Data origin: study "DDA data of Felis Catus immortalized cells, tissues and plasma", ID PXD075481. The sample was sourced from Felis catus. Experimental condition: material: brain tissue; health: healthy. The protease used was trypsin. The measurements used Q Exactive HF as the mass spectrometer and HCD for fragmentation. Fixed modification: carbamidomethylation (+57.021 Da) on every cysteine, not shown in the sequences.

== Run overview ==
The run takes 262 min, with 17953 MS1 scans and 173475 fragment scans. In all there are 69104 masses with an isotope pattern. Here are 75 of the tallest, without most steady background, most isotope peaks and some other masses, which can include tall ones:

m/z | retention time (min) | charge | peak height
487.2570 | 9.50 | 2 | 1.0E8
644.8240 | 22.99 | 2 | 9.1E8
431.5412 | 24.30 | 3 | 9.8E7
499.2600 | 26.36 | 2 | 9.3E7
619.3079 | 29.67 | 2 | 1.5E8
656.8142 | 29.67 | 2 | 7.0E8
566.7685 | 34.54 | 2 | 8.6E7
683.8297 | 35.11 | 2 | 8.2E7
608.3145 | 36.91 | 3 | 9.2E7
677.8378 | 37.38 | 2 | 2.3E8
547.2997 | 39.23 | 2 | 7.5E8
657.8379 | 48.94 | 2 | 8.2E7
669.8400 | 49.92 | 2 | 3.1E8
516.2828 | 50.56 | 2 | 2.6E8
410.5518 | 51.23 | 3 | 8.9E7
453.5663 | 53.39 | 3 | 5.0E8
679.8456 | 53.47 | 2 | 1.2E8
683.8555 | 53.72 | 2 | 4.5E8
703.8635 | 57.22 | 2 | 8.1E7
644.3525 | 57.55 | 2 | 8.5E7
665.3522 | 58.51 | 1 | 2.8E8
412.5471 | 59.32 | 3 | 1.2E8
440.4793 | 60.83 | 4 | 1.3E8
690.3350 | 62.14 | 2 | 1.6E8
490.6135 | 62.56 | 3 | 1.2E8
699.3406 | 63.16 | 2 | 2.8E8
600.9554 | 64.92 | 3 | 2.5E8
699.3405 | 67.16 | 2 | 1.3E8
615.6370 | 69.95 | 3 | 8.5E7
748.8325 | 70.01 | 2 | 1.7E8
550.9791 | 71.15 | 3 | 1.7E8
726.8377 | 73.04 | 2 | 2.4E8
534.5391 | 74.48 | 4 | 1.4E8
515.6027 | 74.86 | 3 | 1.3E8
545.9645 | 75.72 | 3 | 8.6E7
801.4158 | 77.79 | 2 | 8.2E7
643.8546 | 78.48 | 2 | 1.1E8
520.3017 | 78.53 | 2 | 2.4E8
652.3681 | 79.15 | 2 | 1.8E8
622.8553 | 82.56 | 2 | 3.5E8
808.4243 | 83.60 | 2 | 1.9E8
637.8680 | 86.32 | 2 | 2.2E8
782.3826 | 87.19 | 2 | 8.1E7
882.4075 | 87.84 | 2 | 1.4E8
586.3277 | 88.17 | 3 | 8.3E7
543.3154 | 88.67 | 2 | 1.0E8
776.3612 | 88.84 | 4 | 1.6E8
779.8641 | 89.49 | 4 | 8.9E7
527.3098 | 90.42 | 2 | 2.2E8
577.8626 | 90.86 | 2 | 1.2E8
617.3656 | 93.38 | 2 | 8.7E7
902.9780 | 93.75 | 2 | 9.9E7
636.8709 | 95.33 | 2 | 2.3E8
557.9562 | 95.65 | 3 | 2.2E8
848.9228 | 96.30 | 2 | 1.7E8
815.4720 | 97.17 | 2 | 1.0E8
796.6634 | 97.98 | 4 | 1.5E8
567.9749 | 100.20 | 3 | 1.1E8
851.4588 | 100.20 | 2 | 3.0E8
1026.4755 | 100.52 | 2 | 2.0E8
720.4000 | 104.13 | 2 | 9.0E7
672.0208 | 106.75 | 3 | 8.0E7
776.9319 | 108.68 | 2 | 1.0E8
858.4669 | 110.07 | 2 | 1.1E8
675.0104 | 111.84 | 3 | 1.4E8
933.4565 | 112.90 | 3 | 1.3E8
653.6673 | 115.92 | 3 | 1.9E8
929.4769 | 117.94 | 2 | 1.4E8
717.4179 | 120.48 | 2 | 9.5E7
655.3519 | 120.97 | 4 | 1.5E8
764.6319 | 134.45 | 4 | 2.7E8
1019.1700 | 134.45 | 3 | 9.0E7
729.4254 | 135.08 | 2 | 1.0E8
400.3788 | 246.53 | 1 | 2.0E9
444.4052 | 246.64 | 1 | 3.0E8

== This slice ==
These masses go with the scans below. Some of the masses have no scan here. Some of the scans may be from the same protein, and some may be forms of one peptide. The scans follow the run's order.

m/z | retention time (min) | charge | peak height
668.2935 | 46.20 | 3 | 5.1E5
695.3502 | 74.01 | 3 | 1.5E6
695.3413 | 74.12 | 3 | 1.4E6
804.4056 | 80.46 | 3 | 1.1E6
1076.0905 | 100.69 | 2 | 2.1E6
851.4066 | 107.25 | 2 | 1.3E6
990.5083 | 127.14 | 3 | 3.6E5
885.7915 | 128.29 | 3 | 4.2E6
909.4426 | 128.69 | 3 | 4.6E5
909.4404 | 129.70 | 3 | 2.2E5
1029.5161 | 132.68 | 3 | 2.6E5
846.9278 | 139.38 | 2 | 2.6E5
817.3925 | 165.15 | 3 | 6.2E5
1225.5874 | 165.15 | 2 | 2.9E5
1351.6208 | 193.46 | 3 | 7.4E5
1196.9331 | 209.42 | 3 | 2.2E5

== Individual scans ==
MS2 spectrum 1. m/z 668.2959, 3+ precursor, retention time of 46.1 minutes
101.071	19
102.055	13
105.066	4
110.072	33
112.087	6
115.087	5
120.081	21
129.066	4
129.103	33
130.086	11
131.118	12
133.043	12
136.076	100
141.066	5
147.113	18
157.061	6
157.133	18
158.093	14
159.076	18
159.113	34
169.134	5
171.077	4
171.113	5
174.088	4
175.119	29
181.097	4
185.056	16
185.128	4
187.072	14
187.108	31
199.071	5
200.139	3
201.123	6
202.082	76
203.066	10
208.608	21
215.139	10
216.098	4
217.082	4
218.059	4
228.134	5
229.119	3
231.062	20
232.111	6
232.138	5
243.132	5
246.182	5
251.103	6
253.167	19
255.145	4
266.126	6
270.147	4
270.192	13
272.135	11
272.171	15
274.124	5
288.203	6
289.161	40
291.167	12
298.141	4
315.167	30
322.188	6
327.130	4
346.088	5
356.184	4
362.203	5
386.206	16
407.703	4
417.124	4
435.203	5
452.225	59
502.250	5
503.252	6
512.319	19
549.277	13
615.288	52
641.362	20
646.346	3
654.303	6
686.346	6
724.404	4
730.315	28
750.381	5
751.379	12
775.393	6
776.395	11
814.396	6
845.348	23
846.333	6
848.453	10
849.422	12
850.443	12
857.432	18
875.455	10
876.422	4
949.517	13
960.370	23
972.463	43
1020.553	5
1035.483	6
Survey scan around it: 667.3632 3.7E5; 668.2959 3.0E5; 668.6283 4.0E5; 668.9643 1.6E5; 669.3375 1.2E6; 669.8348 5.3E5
Explained peaks:
* 136.076 = immonium Y
* 452.225 = y4
* 615.288 = y5
* 972.463 = b8
* 289.161 = y3
* 175.119 = y1
* 730.315 = y6
* 845.348 = y7
* 960.370 = y8
* 641.362 = b5
* 253.167 = b2-NH3
* 512.319 = b4
* 857.432 = b7
* 158.093 = y1-NH3
* 270.192 = b2
* 102.055 = immonium E
* 272.135 = y3-NH3
* 112.087 = immonium R-NH3
* 346.088 = internal DDD
* 232.138 = y2
* 435.203 = y4-NH3
* 417.124 = internal DDAD
* 724.404 = b6-H2O
Best hit: IRLEETDDADDDYYGGR
Reliability: 0.99

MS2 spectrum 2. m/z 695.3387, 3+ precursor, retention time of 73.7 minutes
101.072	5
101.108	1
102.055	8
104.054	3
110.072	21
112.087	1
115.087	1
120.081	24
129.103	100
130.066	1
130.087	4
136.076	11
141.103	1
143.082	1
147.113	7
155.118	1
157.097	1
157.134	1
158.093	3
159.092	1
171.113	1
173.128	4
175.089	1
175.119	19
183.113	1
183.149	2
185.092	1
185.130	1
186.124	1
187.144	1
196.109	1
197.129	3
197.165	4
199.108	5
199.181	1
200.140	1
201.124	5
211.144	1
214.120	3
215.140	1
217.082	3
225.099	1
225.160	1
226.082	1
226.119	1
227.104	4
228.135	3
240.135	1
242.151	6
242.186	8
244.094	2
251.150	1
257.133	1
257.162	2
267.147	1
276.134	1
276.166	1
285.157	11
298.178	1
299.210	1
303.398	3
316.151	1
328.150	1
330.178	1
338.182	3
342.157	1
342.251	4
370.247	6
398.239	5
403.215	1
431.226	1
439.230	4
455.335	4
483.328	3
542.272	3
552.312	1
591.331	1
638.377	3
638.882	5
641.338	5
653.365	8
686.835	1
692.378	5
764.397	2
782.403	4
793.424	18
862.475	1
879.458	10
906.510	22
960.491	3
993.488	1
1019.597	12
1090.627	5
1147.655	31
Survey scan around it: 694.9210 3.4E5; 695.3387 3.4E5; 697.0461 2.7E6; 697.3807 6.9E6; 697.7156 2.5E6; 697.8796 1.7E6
Explained peaks:
* 120.081 = immonium F
* 110.072 = immonium H
* 175.119 = y1
* 136.076 = immonium Y
* 879.458 = y7
* 653.365 = y5
* 102.055 = immonium E
* 201.124 = b2
* 641.338 = b6
* 173.128 = a2
* 782.403 = y6
* 439.230 = y3
* 338.182 = b3
* 158.093 = y1-NH3
* 542.272 = b5
* 764.397 = y6-H2O
* 431.226 = y7-H2O^2
* 993.488 = y8
* 112.087 = immonium R-NH3
* 342.157 = internal HGF
* 552.312 = y4
* 328.150 = internal PET
* 183.113 = b2-H2O
Best hit: ISHGFVFSSENPETITYR
Reliability: 0.99
Probable co-eluting peptide: LKGAILTTMLATR (2+), giving b2 242.186, y2 276.166, b4 370.247, b5 483.328, y5 591.331, y6 692.378, y7 793.424, y8 906.510, y9 1019.597, y10 1090.627, y11 1147.655

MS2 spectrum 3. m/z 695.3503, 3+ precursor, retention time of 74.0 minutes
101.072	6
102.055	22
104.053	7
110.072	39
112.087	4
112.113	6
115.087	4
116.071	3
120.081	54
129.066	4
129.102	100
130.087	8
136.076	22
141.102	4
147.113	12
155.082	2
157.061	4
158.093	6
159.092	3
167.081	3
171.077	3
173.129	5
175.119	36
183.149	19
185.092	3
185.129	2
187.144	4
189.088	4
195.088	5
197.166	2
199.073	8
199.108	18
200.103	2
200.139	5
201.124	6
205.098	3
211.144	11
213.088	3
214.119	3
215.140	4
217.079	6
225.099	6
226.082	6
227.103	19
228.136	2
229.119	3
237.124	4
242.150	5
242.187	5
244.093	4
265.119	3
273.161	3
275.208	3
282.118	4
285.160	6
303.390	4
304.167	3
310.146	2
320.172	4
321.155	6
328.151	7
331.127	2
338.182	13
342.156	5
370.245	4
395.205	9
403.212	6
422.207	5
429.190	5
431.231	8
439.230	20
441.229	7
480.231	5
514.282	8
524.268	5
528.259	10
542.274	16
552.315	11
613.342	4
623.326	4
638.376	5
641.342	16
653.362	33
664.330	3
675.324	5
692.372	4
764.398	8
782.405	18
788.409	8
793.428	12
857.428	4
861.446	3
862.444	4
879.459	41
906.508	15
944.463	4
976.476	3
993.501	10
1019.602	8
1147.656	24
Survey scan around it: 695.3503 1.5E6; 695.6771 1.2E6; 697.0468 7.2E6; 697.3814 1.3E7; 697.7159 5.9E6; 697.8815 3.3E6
The same precursor as scan 2 and at about the same time. The peaks in common include that scan's b6, y1, y3, y4, y5, y6, y7 and y8.
Explained peaks:
* 120.081 = immonium F
* 879.459 = y7
* 110.072 = immonium H
* 175.119 = y1
* 653.362 = y5
* 136.076 = immonium Y
* 102.055 = immonium E
* 439.230 = y3
* 227.103 = internal PE
* 199.108 = internal PE-CO
* 782.405 = y6
* 641.342 = b6
* 542.274 = b5
* 338.182 = b3
* 552.315 = y4
* 993.501 = y8
* 395.205 = b4
* 788.409 = b7
* 431.231 = y7-H2O^2
* 764.398 = y6-H2O
* 514.282 = a5
* 328.151 = internal PET
* 441.229 = internal HGFV
* 201.124 = b2
* 158.093 = y1-NH3
* 321.155 = y2-NH3
* 225.099 = internal SH
* 226.082 = internal EN-H2O
* 429.190 = internal SHGF
* 342.156 = internal HGF
* 195.088 = internal HG
* 173.129 = a2
* 524.268 = b5-H2O
* 422.207 = y3-NH3
* 320.172 = b3-H2O
* 237.124 = internal TY-CO
* 857.428 = b8-H2O
* 623.326 = b6-H2O
* 112.087 = immonium R-NH3
* 944.463 = b9-H2O
* 187.144 = internal TI-CO
* 215.140 = internal TI
* 862.444 = y7-H2O isotope
* 282.118 = internal SHG
* 244.093 = internal EN
* 861.446 = y7-H2O
* 304.167 = internal GFV
* 976.476 = y8-NH3
* 205.098 = internal GF
* 265.119 = internal TY
* 331.127 = internal SEN
Best hit: ISHGFVFSSENPETITYR
Reliability: 0.99
Probable co-eluting peptide: LKGAILTTMLATR (2+), giving b2 242.187, b4 370.245, y7 793.428, y8 906.508, y11 1147.656

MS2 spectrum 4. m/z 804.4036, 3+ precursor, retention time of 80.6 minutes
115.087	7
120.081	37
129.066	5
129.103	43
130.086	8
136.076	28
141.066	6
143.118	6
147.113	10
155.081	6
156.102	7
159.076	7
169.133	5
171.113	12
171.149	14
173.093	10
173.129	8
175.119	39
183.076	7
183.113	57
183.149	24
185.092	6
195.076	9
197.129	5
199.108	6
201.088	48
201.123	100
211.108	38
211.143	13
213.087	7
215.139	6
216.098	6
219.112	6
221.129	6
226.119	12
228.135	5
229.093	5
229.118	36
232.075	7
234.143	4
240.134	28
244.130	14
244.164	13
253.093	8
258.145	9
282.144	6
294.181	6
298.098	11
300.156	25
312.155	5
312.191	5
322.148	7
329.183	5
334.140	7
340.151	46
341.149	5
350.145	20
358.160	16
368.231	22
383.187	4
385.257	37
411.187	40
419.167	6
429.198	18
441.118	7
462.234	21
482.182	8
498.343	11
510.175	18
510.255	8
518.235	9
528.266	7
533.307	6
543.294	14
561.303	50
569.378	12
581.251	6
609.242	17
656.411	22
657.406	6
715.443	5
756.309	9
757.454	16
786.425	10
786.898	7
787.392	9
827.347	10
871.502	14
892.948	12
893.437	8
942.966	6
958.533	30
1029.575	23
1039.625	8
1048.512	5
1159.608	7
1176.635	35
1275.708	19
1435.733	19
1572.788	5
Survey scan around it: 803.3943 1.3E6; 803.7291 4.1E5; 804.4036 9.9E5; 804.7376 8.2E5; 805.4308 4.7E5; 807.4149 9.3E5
Explained peaks:
* 201.123 = a2
* 201.088 = internal EA
* 340.151 = b3-H2O
* 411.187 = b4-H2O
* 175.119 = y1
* 211.108 = b2-H2O
* 385.257 = y3
* 120.081 = immonium F
* 229.118 = b2
* 1176.635 = y11
* 958.533 = y9
* 300.156 = internal VEA
* 183.149 = internal LP-CO
* 1029.575 = y10
* 656.411 = y6
* 368.231 = y3-NH3
* 350.145 = internal PDH
* 1275.708 = y12
* 1435.733 = y13
* 429.198 = b4
* 510.175 = internal PDHC
* 609.242 = internal PDHCV
* 757.454 = y7
* 358.160 = b3
* 871.502 = y8
* 211.143 = internal LP
* 569.378 = y5
* 171.113 = internal AV
* 892.948 = y16^2
* 298.098 = internal HC
* 498.343 = y4
* 173.093 = internal EA-CO
* 756.309 = internal PDHCVF
* 510.255 = b5-H2O
* 253.093 = internal DH
* 159.076 = internal AS
* 528.266 = b5
* 1159.608 = y11-NH3
* 213.087 = internal PD
* 183.076 = internal EA-H2O
* 786.898 = y14^2
* 216.098 = internal NT
* 219.112 = internal FA
* 282.144 = internal VEA-H2O
* 141.066 = internal AS-H2O
* 143.118 = internal AV-CO
* 185.092 = internal PD-CO
* 1572.788 = y14
* 197.129 = internal VP
* 169.133 = internal VP-CO
* 312.155 = internal VPD
Best hit: EVEAVVPDHCVFASNTSALPIR
Reliability: 0.99

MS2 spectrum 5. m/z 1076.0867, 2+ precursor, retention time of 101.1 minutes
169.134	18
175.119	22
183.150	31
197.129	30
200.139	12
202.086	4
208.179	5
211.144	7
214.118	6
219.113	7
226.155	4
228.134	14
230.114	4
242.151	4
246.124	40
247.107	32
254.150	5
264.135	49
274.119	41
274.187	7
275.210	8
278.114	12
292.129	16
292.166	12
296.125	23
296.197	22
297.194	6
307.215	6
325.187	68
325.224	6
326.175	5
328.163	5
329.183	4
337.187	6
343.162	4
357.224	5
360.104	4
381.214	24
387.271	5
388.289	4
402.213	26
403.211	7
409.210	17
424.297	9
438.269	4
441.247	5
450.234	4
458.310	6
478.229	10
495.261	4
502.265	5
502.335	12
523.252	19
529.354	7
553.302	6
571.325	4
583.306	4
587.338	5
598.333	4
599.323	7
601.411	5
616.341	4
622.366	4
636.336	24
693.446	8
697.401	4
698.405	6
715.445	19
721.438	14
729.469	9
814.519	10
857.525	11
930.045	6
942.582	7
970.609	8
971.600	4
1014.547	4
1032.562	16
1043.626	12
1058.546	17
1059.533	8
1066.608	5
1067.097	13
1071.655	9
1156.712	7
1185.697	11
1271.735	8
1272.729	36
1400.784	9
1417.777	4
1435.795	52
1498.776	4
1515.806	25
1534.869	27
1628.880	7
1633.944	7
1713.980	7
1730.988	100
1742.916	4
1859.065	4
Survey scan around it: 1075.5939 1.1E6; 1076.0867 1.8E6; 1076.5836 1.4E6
Explained peaks:
* 1515.806 = y13
* 381.214 = a4
* 636.336 = b6
* 296.125 = b3
* 715.445 = y6
* 523.252 = b5
* 409.210 = b4
* 1043.626 = y9
* 278.114 = b3-H2O
* 502.335 = y4
* 814.519 = y7
* 1400.784 = y12
* 275.210 = y2
* 1271.735 = y11
* 1156.712 = y10
* 1628.880 = y14
* 942.582 = y8
* 601.411 = y5
* 1742.916 = y15
* 388.289 = y3
* 1498.776 = y13-NH3
* 495.261 = a5
Best hit: (pyro)-QSPINIDEDLTQVNVNLKK
Reliability: 0.99
Probable co-eluting peptide: QYKPVVYSNTIQSLAAIVR (2+), giving y1 175.119, y2 274.187, b2 292.129, y3 387.271, y4 458.310, y7 729.469, y8 857.525, y9 970.609, y10 1071.655, y11 1185.697, y12 1272.729, y13 1435.795, y14 1534.869, y16 1730.988

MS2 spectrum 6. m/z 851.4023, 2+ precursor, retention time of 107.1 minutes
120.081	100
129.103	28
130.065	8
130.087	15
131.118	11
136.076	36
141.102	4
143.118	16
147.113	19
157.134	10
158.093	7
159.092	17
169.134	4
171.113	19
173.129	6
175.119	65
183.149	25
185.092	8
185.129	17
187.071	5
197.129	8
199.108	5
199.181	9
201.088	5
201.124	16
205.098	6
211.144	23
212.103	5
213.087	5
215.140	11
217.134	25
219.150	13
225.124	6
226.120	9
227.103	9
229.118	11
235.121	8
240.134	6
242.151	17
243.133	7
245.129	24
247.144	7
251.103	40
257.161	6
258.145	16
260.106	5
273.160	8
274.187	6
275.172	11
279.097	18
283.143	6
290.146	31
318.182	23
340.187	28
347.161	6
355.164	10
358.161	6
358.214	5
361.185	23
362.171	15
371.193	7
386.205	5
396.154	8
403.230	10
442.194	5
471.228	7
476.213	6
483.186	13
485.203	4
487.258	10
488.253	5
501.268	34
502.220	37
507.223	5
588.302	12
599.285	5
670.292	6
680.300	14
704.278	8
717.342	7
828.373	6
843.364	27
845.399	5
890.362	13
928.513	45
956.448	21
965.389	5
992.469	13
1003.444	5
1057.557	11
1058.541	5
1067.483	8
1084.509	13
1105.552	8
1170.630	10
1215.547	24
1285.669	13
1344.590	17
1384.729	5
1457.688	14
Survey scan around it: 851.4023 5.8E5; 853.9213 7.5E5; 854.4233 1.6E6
Explained peaks:
* 120.081 = immonium F
* 175.119 = y1
* 136.076 = immonium Y
* 290.146 = y2
* 340.187 = internal PLE
* 843.364 = y7
* 217.134 = a2
* 245.129 = b2
* 1215.547 = y10
* 361.185 = y3
* 956.448 = y8
* 1344.590 = y11
* 680.300 = y6
* 1457.688 = y12
* 483.186 = internal YGFD
* 1084.509 = y9
* 487.258 = b4
* 1067.483 = y9-NH3
* 471.228 = internal PLEM
* 158.093 = y1-NH3
* 476.213 = y4
* 358.214 = b3
* 599.285 = internal PLEMQ
Best hit: FPLEMQIYGFDADR
Reliability: 0.99

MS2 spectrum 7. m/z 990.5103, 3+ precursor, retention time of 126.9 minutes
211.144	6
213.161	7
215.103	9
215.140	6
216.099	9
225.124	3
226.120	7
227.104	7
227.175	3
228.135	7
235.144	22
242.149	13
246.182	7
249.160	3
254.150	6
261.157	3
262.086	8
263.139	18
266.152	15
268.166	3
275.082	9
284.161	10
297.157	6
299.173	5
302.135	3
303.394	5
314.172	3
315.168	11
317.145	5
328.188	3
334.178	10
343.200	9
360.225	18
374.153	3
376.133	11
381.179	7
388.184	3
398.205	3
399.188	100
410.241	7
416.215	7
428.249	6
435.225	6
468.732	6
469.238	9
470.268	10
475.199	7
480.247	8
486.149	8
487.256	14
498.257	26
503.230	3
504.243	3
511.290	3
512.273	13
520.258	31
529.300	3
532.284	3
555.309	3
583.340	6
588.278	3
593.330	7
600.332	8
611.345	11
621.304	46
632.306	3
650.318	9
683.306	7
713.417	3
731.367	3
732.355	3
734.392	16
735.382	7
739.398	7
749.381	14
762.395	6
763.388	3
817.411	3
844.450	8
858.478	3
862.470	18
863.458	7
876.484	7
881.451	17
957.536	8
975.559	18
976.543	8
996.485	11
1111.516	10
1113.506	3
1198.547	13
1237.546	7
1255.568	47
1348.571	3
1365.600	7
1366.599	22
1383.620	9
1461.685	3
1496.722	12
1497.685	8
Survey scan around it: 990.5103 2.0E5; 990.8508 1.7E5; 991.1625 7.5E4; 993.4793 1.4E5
Explained peaks:
* 399.188 = internal PSVD
* 1255.568 = y11
* 621.304 = y5
* 520.258 = y4
* 498.257 = internal PSVDV
* 235.144 = a2
* 1366.599 = y12-NH3
* 975.559 = b9
* 263.139 = b2
* 360.225 = y3
* 862.470 = b8
* 881.451 = y7
* 734.392 = y6
* 266.152 = internal PSV-H2O
* 749.381 = b7
* 1198.547 = y10
* 242.149 = internal LQ
* 1496.722 = y13
* 996.485 = y8
* 376.133 = internal TCN
* 611.345 = internal PSVDVL
* 315.168 = internal SQV
* 1111.516 = y9
* 284.161 = internal PSV
* 334.178 = b3
* 1383.620 = y12
* 216.099 = internal SQ
* 650.318 = b6
* 215.103 = internal VD
* 275.082 = internal CN
* 343.200 = y3-NH3
* 262.086 = internal TC
* 844.450 = b8-H2O
* 957.536 = b9-H2O
* 416.215 = internal TSQV
* 213.161 = internal VL
* 1365.600 = y12-H2O
* 1237.546 = y11-H2O
* 228.135 = internal QV
* 683.306 = y12-H2O^2
* 475.199 = internal TCNV
* 863.458 = y7-H2O
* 246.182 = y2
* 211.144 = internal LP
* 428.249 = internal SQVL
* 297.157 = internal SQV-H2O
* 215.140 = internal LT
* 435.225 = b4
* 299.173 = internal LQG
* 317.145 = internal TSQ
* 227.175 = internal LL
* 503.230 = y4-NH3
* 731.367 = b7-H2O
* 328.188 = internal DVL
* 388.184 = internal ATSQ
* 632.306 = b6-H2O
* 314.172 = internal VDV
* 732.355 = b7-NH3
* 504.243 = b5-H2O
* 374.153 = internal CNV
* 302.135 = internal SVD
Best hit: YVATSQVLLPSVDVLQGSDDFLTCNVK via the M+1 peak
Reliability: 0.99

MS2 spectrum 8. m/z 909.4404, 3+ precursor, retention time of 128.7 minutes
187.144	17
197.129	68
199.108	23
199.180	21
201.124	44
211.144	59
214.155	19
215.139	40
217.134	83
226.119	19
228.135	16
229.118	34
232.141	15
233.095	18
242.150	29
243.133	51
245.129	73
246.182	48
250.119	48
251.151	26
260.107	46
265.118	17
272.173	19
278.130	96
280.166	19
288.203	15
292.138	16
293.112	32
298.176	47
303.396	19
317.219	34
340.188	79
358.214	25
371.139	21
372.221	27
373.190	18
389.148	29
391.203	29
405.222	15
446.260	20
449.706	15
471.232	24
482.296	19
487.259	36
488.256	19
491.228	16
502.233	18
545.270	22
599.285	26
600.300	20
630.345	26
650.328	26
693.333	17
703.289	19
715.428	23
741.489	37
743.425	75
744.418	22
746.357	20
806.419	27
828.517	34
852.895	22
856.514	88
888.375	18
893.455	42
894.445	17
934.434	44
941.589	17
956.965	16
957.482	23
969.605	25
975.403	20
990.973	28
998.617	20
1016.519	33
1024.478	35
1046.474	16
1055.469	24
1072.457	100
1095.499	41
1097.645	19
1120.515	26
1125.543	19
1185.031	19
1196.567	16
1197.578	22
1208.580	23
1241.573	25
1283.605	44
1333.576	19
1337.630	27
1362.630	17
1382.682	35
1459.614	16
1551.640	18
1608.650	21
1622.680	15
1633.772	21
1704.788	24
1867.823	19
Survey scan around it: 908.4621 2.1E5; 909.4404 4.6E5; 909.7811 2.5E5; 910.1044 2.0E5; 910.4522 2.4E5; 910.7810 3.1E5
Against scan 6, the neutral mass is about 1024.51 Da heavier. Shared peaks include scan 6's b2, b3 and b4. Moved by the same mass: scan 6's y6 to 1704.788 (y15 here).
Explained peaks:
* 217.134 = a2
* 340.188 = internal PLE
* 245.129 = b2
* 246.182 = y2
* 934.434 = y16^2
* 487.259 = b4
* 317.219 = y3
* 389.148 = internal EMQ
* 990.973 = y17^2
* 1120.515 = y19^2
* 599.285 = internal PLEMQ
* 358.214 = b3
* 1241.573 = y21^2
* 1704.788 = y15
* 1208.580 = b10-H2O
* 852.895 = y15^2
* 371.139 = internal EMQ-H2O
* 600.300 = y10^2
* 746.357 = b6
* 446.260 = y4
* 1867.823 = y16
* 1185.031 = y20^2
* 502.233 = internal LEMQ
* 373.190 = internal MQI
* 693.333 = y12^2
* 1046.474 = y18-NH3^2
Best hit: FPLEMQIYGFDADRFSSFEEAVK
Reliability: 0.99

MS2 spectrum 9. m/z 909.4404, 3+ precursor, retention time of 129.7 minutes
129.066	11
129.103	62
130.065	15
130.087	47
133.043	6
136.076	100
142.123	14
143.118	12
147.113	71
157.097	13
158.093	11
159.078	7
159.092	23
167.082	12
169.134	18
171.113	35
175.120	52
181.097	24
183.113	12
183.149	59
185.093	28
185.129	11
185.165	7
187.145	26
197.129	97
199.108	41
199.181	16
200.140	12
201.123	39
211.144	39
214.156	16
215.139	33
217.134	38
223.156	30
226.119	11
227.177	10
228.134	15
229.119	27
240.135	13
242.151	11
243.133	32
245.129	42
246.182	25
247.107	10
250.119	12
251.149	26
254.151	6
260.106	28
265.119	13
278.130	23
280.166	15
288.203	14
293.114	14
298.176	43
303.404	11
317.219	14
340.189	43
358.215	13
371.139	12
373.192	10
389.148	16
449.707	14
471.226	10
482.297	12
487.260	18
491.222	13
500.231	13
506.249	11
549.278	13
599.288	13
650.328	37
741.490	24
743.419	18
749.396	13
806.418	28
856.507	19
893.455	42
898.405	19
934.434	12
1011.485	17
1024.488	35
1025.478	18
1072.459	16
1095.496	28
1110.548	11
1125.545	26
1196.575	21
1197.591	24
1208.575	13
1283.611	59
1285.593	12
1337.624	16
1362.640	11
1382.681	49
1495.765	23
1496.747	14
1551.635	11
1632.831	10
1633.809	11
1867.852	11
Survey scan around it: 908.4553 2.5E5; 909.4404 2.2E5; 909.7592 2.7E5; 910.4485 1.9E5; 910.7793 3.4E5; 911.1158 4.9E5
The same precursor as scan 8. The peaks in common include that scan's b2, b3, b4, y2, y3, y16 and y16^2.
Explained peaks:
* 136.076 = immonium Y
* 147.113 = y1
* 129.103 = y1-H2O
* 130.087 = y1-NH3
* 245.129 = b2
* 217.134 = a2
* 246.182 = y2
* 487.260 = b4
* 317.219 = y3
* 1208.575 = b10-H2O
* 358.215 = b3
* 934.434 = y16^2
* 1867.852 = y16
Best hit: FPLEMQIYGFDADRFSSFEEAVK
Reliability: 0.90

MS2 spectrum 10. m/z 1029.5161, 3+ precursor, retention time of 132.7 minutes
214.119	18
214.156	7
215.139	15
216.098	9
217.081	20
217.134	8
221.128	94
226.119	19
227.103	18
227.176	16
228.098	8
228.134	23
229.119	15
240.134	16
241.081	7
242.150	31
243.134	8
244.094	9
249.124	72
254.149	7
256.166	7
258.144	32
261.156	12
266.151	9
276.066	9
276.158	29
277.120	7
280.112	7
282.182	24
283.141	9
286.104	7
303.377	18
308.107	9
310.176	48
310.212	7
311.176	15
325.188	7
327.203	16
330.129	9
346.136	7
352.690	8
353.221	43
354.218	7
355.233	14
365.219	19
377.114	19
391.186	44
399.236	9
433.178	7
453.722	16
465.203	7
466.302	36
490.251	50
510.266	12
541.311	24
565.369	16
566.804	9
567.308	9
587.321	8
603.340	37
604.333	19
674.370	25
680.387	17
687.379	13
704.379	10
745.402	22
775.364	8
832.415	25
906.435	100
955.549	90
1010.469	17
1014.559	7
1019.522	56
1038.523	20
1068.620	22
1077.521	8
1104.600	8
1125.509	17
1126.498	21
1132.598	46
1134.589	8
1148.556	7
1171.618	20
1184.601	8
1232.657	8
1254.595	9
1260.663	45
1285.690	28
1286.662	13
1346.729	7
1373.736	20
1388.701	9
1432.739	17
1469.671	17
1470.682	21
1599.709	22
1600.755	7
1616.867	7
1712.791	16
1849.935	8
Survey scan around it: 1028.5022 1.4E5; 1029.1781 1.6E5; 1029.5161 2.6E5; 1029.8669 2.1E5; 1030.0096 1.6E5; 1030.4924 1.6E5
Explained peaks:
* 906.435 = b8
* 1019.522 = b9
* 310.176 = y2
* 1132.598 = b10
* 1260.663 = b11
* 541.311 = b5
* 1470.682 = y12 isotope
* 1373.736 = b12
* 1010.469 = y8
* 1125.509 = y9
* 1469.671 = y12
* 453.722 = b8^2
* 355.233 = internal LLQ
* 687.379 = b12^2
* 510.266 = b9^2
* 704.379 = b6
* 399.236 = b3
* 330.129 = internal EEA
* 567.308 = b10^2 isotope
* 566.804 = b10^2
* 352.690 = b6^2
Best hit: RLEAAYSDLLQLLESEKDLEEAEEYK via the M+2 peak
Reliability: 0.90

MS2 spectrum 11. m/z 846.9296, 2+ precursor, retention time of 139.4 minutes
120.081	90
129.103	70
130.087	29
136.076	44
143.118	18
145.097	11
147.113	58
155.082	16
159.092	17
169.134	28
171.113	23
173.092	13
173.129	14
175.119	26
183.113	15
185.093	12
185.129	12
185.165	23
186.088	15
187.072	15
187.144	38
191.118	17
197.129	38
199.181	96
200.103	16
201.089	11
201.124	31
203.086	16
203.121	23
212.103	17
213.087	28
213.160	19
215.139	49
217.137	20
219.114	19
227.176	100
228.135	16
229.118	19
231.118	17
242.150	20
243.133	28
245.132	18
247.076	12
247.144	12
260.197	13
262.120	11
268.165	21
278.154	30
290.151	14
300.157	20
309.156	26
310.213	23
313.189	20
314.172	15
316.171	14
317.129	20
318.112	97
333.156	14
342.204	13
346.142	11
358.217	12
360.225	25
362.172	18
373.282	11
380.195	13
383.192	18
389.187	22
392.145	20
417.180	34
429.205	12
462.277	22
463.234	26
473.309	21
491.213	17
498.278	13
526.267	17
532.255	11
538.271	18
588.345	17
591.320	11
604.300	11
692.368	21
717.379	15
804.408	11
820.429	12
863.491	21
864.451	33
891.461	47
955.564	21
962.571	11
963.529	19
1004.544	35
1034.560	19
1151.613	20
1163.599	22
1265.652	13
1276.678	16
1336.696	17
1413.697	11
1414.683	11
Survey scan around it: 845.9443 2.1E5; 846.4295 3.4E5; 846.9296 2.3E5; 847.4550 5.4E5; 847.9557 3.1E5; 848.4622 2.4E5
Explained peaks:
* 318.112 = b3
* 120.081 = immonium F
* 129.103 = y1-H2O
* 147.113 = y1
* 417.180 = b4
* 864.451 = y7
* 130.087 = y1-NH3
* 360.225 = y3
* 389.187 = a4
* 1163.599 = y10
* 473.309 = y4
* 300.157 = internal EAV
* 392.145 = internal FED
* 963.529 = y8
* 1034.560 = y9
* 491.213 = internal VFED
* 1276.678 = y11
* 314.172 = internal IEA
* 187.072 = b2
* 717.379 = y6
* 342.204 = internal VIE
* 346.142 = internal DMV
Best hit: ADMVIEAVFEDLNVK
Reliability: 0.99
Probable co-eluting peptide: ILMANFLAQTEALMK (2+), giving b2 227.176, y2 278.154, b3 358.217, y4 462.277, y5 591.320, y6 692.368, y7 820.429, y8 891.461, y9 1004.544, y10 1151.613, y11 1265.652, y12 1336.696

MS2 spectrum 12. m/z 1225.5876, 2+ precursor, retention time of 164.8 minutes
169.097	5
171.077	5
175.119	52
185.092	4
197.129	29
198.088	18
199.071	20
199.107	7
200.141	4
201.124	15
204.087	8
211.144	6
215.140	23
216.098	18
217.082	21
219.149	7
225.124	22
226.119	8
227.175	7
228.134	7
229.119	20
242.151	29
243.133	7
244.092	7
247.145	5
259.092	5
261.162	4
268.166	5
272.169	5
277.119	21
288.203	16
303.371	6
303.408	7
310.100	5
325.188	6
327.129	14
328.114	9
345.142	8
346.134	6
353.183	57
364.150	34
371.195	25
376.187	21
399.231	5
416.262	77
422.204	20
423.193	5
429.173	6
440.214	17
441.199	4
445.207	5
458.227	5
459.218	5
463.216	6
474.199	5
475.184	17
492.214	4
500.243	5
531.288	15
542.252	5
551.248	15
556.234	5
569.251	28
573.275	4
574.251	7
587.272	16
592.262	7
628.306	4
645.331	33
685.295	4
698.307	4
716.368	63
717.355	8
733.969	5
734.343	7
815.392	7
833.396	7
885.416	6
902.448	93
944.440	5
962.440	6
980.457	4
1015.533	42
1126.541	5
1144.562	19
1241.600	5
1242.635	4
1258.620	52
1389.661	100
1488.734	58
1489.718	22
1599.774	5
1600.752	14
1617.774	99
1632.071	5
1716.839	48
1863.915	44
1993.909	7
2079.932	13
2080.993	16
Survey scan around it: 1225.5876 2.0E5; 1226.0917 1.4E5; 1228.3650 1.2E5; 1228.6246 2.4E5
Explained peaks:
* 1389.661 = y11
* 1617.774 = y13
* 902.448 = y7
* 416.262 = y3
* 716.368 = y6
* 1488.734 = y12
* 353.183 = b3-H2O
* 1258.620 = y10
* 175.119 = y1
* 1716.839 = y14
* 1863.915 = y15
* 1015.533 = y8
* 364.150 = internal SEF
* 645.331 = y5
* 242.151 = internal LQ
* 569.251 = b5-H2O
* 371.195 = b3
* 215.140 = a2
* 225.124 = b2-H2O
* 217.082 = internal SE
* 376.187 = internal EFV
* 277.119 = internal EF
* 199.071 = internal SE-H2O
* 229.119 = internal VE
* 1144.562 = y9
* 216.098 = internal QS
* 198.088 = internal QS-H2O
* 440.214 = b4-H2O
* 288.203 = y2
* 587.272 = b5
* 531.288 = y4
* 201.124 = internal VE-CO
* 327.129 = internal QSE-H2O
* 1600.752 = y13-NH3
* 345.142 = internal QSE
* 243.133 = b2
* 833.396 = b7
* 244.092 = internal NE
* 815.392 = b7-H2O
* 219.149 = internal FV-CO
* 734.343 = b6
* 463.216 = internal SEFV
* 962.440 = b8
* 885.416 = y7-NH3
* 429.173 = internal ANDQ
* 1599.774 = y13-H2O
* 247.145 = internal FV
* 944.440 = b8-H2O
* 474.199 = internal EVMN
* 1241.600 = y10-NH3
* 458.227 = b4
* 399.231 = y3-NH3
* 441.199 = b4-NH3
* 628.306 = y5-NH3
Best hit: ELQSEFVEVMNEIWANDQIR
Reliability: 0.99

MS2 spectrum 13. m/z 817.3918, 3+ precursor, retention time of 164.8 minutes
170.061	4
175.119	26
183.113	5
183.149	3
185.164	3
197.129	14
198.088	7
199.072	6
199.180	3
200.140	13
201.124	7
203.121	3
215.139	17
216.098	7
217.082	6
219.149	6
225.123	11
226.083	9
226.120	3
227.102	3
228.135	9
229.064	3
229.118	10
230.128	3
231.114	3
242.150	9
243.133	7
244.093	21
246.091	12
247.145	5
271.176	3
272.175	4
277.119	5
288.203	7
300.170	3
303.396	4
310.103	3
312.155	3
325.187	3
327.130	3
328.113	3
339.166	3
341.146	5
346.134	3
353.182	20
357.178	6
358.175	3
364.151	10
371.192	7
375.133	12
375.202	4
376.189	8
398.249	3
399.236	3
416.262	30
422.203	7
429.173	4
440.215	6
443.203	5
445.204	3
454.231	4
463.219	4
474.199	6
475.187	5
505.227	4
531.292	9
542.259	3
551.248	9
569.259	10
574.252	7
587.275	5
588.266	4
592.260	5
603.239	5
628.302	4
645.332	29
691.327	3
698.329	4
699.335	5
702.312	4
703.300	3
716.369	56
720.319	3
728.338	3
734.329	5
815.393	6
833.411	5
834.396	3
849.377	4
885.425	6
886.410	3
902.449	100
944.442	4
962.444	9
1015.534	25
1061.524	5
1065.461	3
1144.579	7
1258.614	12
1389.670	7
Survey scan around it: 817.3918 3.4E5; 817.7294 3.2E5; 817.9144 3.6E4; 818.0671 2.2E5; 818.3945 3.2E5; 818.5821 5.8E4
Same neutral mass as scan 12, in a different charge state and at about the same time. Recurring here: scan 12's y4, y5, y6, y7, y8, y9, y10 and y11.
Explained peaks:
* 902.449 = y7
* 716.369 = y6
* 416.262 = y3
* 645.332 = y5
* 175.119 = y1
* 1015.534 = y8
* 244.093 = internal NE
* 353.182 = b3-H2O
* 215.139 = a2
* 246.091 = internal MN
* 375.133 = internal MNE
* 1258.614 = y10
* 225.123 = b2-H2O
* 569.259 = b5-H2O
* 364.151 = internal SEF
* 229.118 = internal VE
* 226.083 = internal NE-H2O
* 962.444 = b8
* 242.150 = internal LQ
* 531.292 = y4
* 376.189 = internal EFV
* 1389.670 = y11
* 216.098 = internal QS
* 288.203 = y2
* 243.133 = b2
* 371.192 = b3
* 198.088 = internal QS-H2O
* 201.124 = internal VE-CO
* 1144.579 = y9
* 885.425 = y7-NH3
* 474.199 = internal EVMN
* 199.072 = internal SE-H2O
* 219.149 = internal FV-CO
* 357.178 = internal NEI
* 217.082 = internal SE
* 815.393 = b7-H2O
* 440.215 = b4-H2O
* 833.411 = b7
* 699.335 = y6-NH3
* 734.329 = b6
* 1061.524 = b9
* 247.145 = internal FV
* 277.119 = internal EF
* 587.275 = b5
* 463.219 = internal SEFV
* 944.442 = b8-H2O
* 628.302 = y5-NH3
* 272.175 = internal IW-CO
* 429.173 = internal ANDQ
* 505.227 = internal EFVE
* 339.166 = internal NEI-H2O
* 203.121 = internal VM-CO
* 231.114 = internal VM
* 358.175 = internal EFV-H2O
* 271.176 = y2-NH3
* 398.249 = y3-H2O
* 300.170 = internal IW
* 399.236 = y3-NH3
Best hit: ELQSEFVEVMNEIWANDQIR
Reliability: 0.99

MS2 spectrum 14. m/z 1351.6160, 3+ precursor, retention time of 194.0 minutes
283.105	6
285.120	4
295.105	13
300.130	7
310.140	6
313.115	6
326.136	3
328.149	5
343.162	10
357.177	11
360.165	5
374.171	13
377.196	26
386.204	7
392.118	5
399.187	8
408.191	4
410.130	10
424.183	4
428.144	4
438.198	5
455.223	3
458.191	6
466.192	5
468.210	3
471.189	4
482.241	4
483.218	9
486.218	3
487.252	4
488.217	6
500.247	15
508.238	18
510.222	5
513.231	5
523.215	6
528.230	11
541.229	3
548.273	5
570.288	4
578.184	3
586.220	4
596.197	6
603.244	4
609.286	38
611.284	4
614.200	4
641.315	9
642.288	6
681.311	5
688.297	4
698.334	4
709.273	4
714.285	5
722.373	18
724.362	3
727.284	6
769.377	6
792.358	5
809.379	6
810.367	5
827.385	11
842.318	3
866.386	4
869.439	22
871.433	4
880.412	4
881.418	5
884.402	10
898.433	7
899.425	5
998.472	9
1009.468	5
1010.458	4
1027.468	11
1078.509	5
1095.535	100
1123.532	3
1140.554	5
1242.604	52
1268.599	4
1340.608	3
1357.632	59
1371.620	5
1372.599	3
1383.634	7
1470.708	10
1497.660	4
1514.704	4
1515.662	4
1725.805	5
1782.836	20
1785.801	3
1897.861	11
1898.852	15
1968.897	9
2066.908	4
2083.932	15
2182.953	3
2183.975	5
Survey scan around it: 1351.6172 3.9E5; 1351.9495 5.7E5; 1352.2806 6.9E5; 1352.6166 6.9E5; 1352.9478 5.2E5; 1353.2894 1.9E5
Explained peaks:
* 1095.535 = y9
* 1357.632 = y11
* 1242.604 = y10
* 609.286 = y5
* 377.196 = y3
* 869.439 = y7
* 1782.836 = y16
* 508.238 = y4
* 722.373 = y6
* 500.247 = b5
* 1898.852 = y17 isotope
* 2083.932 = y19
* 374.171 = internal FPE
* 357.177 = internal LQD
* 528.230 = internal PTEAE
* 1897.861 = y17
* 827.385 = b8
* 1027.468 = b10
* 343.162 = internal NEV
* 1470.708 = y12
* 1968.897 = y18
* 998.472 = y8
* 641.315 = internal PTEAEL
* 483.218 = b5-NH3
* 399.187 = internal PTEA
* 300.130 = internal GQN
* 898.433 = b9
* 1383.634 = b13
* 386.204 = b4
* 809.379 = b8-H2O
* 488.217 = internal LQDM
* 310.140 = internal PTE-H2O
* 313.115 = internal GN(-nh3)GT
* 458.191 = internal NEVD
* 328.149 = internal PTE
* 1140.554 = b11
* 810.367 = b8-NH3
* 360.165 = y3-NH3
* 548.273 = y9^2
* 1725.805 = y15
* 1009.468 = b10-H2O
* 681.311 = b7-NH3
* 1078.509 = y9-NH3
* 482.241 = b5-H2O
* 1010.458 = b10-NH3
* 1514.704 = b14
* 2066.908 = b19-H2O
* 698.334 = b7
* 1268.599 = b12
* 880.412 = b9-H2O
* 1497.660 = b14-NH3
* 486.218 = internal ELQD
* 1123.532 = b11-NH3
* 1340.608 = y11-NH3
* 2182.953 = y20
Best hit: SLGQNPTEAELQDMINEVDADGN(-nh3)GTIDFPEFLTMMAR
Reliability: 0.70

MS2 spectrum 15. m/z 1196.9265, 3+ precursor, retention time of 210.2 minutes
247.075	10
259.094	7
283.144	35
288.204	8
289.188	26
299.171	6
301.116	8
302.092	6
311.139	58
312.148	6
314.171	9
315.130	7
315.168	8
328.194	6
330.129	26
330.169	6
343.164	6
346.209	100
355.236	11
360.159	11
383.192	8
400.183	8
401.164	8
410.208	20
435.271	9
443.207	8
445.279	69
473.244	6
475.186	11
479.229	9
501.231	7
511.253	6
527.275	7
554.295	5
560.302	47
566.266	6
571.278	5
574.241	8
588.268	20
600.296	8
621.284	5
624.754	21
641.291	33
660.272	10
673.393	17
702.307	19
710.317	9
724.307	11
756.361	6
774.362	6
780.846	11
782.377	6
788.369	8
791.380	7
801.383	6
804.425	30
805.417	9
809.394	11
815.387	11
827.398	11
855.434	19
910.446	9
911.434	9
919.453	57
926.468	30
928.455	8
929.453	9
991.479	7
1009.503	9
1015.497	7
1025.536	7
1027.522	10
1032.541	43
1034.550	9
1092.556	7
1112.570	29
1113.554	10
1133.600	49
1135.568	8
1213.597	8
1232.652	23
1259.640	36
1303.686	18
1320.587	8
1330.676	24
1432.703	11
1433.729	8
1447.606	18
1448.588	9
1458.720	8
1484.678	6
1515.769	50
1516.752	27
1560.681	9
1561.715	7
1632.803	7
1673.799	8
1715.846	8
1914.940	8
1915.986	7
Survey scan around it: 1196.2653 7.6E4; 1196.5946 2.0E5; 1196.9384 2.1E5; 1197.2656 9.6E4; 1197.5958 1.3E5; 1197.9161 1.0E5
Explained peaks:
* 1515.769 = y13
* 1259.640 = y10
* 641.291 = b5
* 926.468 = y7
* 1112.570 = y9
* 1330.676 = y11
* 624.754 = b10^2
* 855.434 = y6
* 1447.606 = b12
* 724.307 = b12^2
* 355.236 = internal QLI
* 780.846 = b13^2
* 660.272 = b11^2
* 435.271 = y3
* 1560.681 = b13
* 1458.720 = y12
* 1715.846 = y15
* 1673.799 = b14
* 788.369 = b6
* 288.204 = y2
* 1914.940 = y17
* 1025.536 = y8
* 315.130 = internal DAQ
* 299.171 = internal IGQ
* 312.148 = b5-H2O^2
Best hit: MICHVFESEDAQLIAQSIGQAFSVAYQEFLR via the M+1 peak
Reliability: 0.95

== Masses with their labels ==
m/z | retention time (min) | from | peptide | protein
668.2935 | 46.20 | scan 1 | IRLEETDDADDDYYGGR | IARS1
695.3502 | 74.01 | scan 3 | ISHGFVFSSENPETITYR | PTPRZ1
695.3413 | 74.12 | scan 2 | ISHGFVFSSENPETITYR | PTPRZ1
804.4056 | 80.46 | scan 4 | EVEAVVPDHCVFASNTSALPIR | HADHA
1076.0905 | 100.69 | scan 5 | (pyro)-QSPINIDEDLTQVNVNLKK | PTPRZ1
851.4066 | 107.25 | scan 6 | FPLEMQIYGFDADR | PTPRZ1
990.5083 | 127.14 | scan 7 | YVATSQVLLPSVDVLQGSDDFLTCNVK via the M+1 peak | Ig-like domain-containing protein (A0ABI7Y275)
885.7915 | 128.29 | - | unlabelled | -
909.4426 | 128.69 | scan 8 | FPLEMQIYGFDADRFSSFEEAVK | PTPRZ1
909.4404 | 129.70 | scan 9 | FPLEMQIYGFDADRFSSFEEAVK | PTPRZ1
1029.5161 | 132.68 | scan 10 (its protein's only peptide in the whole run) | RLEAAYSDLLQLLESEKDLEEAEEYK via the M+2 peak | TBCA (rests on one peptide)
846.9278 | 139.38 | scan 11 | ADMVIEAVFEDLNVK | HADHA
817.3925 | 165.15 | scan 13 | ELQSEFVEVMNEIWANDQIR | HADHA
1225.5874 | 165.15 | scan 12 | ELQSEFVEVMNEIWANDQIR | HADHA
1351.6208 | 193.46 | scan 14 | SLGQNPTEAELQDMINEVDADGN(-nh3)GTIDFPEFLTMMAR (uncertain) | NFYB, if the peptide is right
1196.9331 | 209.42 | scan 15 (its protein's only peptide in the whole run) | MICHVFESEDAQLIAQSIGQAFSVAYQEFLR via the M+1 peak | APBA2 (rests on one peptide)

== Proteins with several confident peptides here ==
- Scans 2, 3, 5, 6, 8 and 9: 4 peptides of protein-tyrosine-phosphatase (PTPRZ1, A0ABI7W2L8). These scans cover residues 133-151, 221-243 and 683-700 of its 2349 residues.
- Scans 4, 11, 12 and 13: 3 peptides of enoyl-CoA hydratase (HADHA, A0ABI7XMS2). These scans cover residues 67-86, 441-455 and 461-482 of its 791 residues.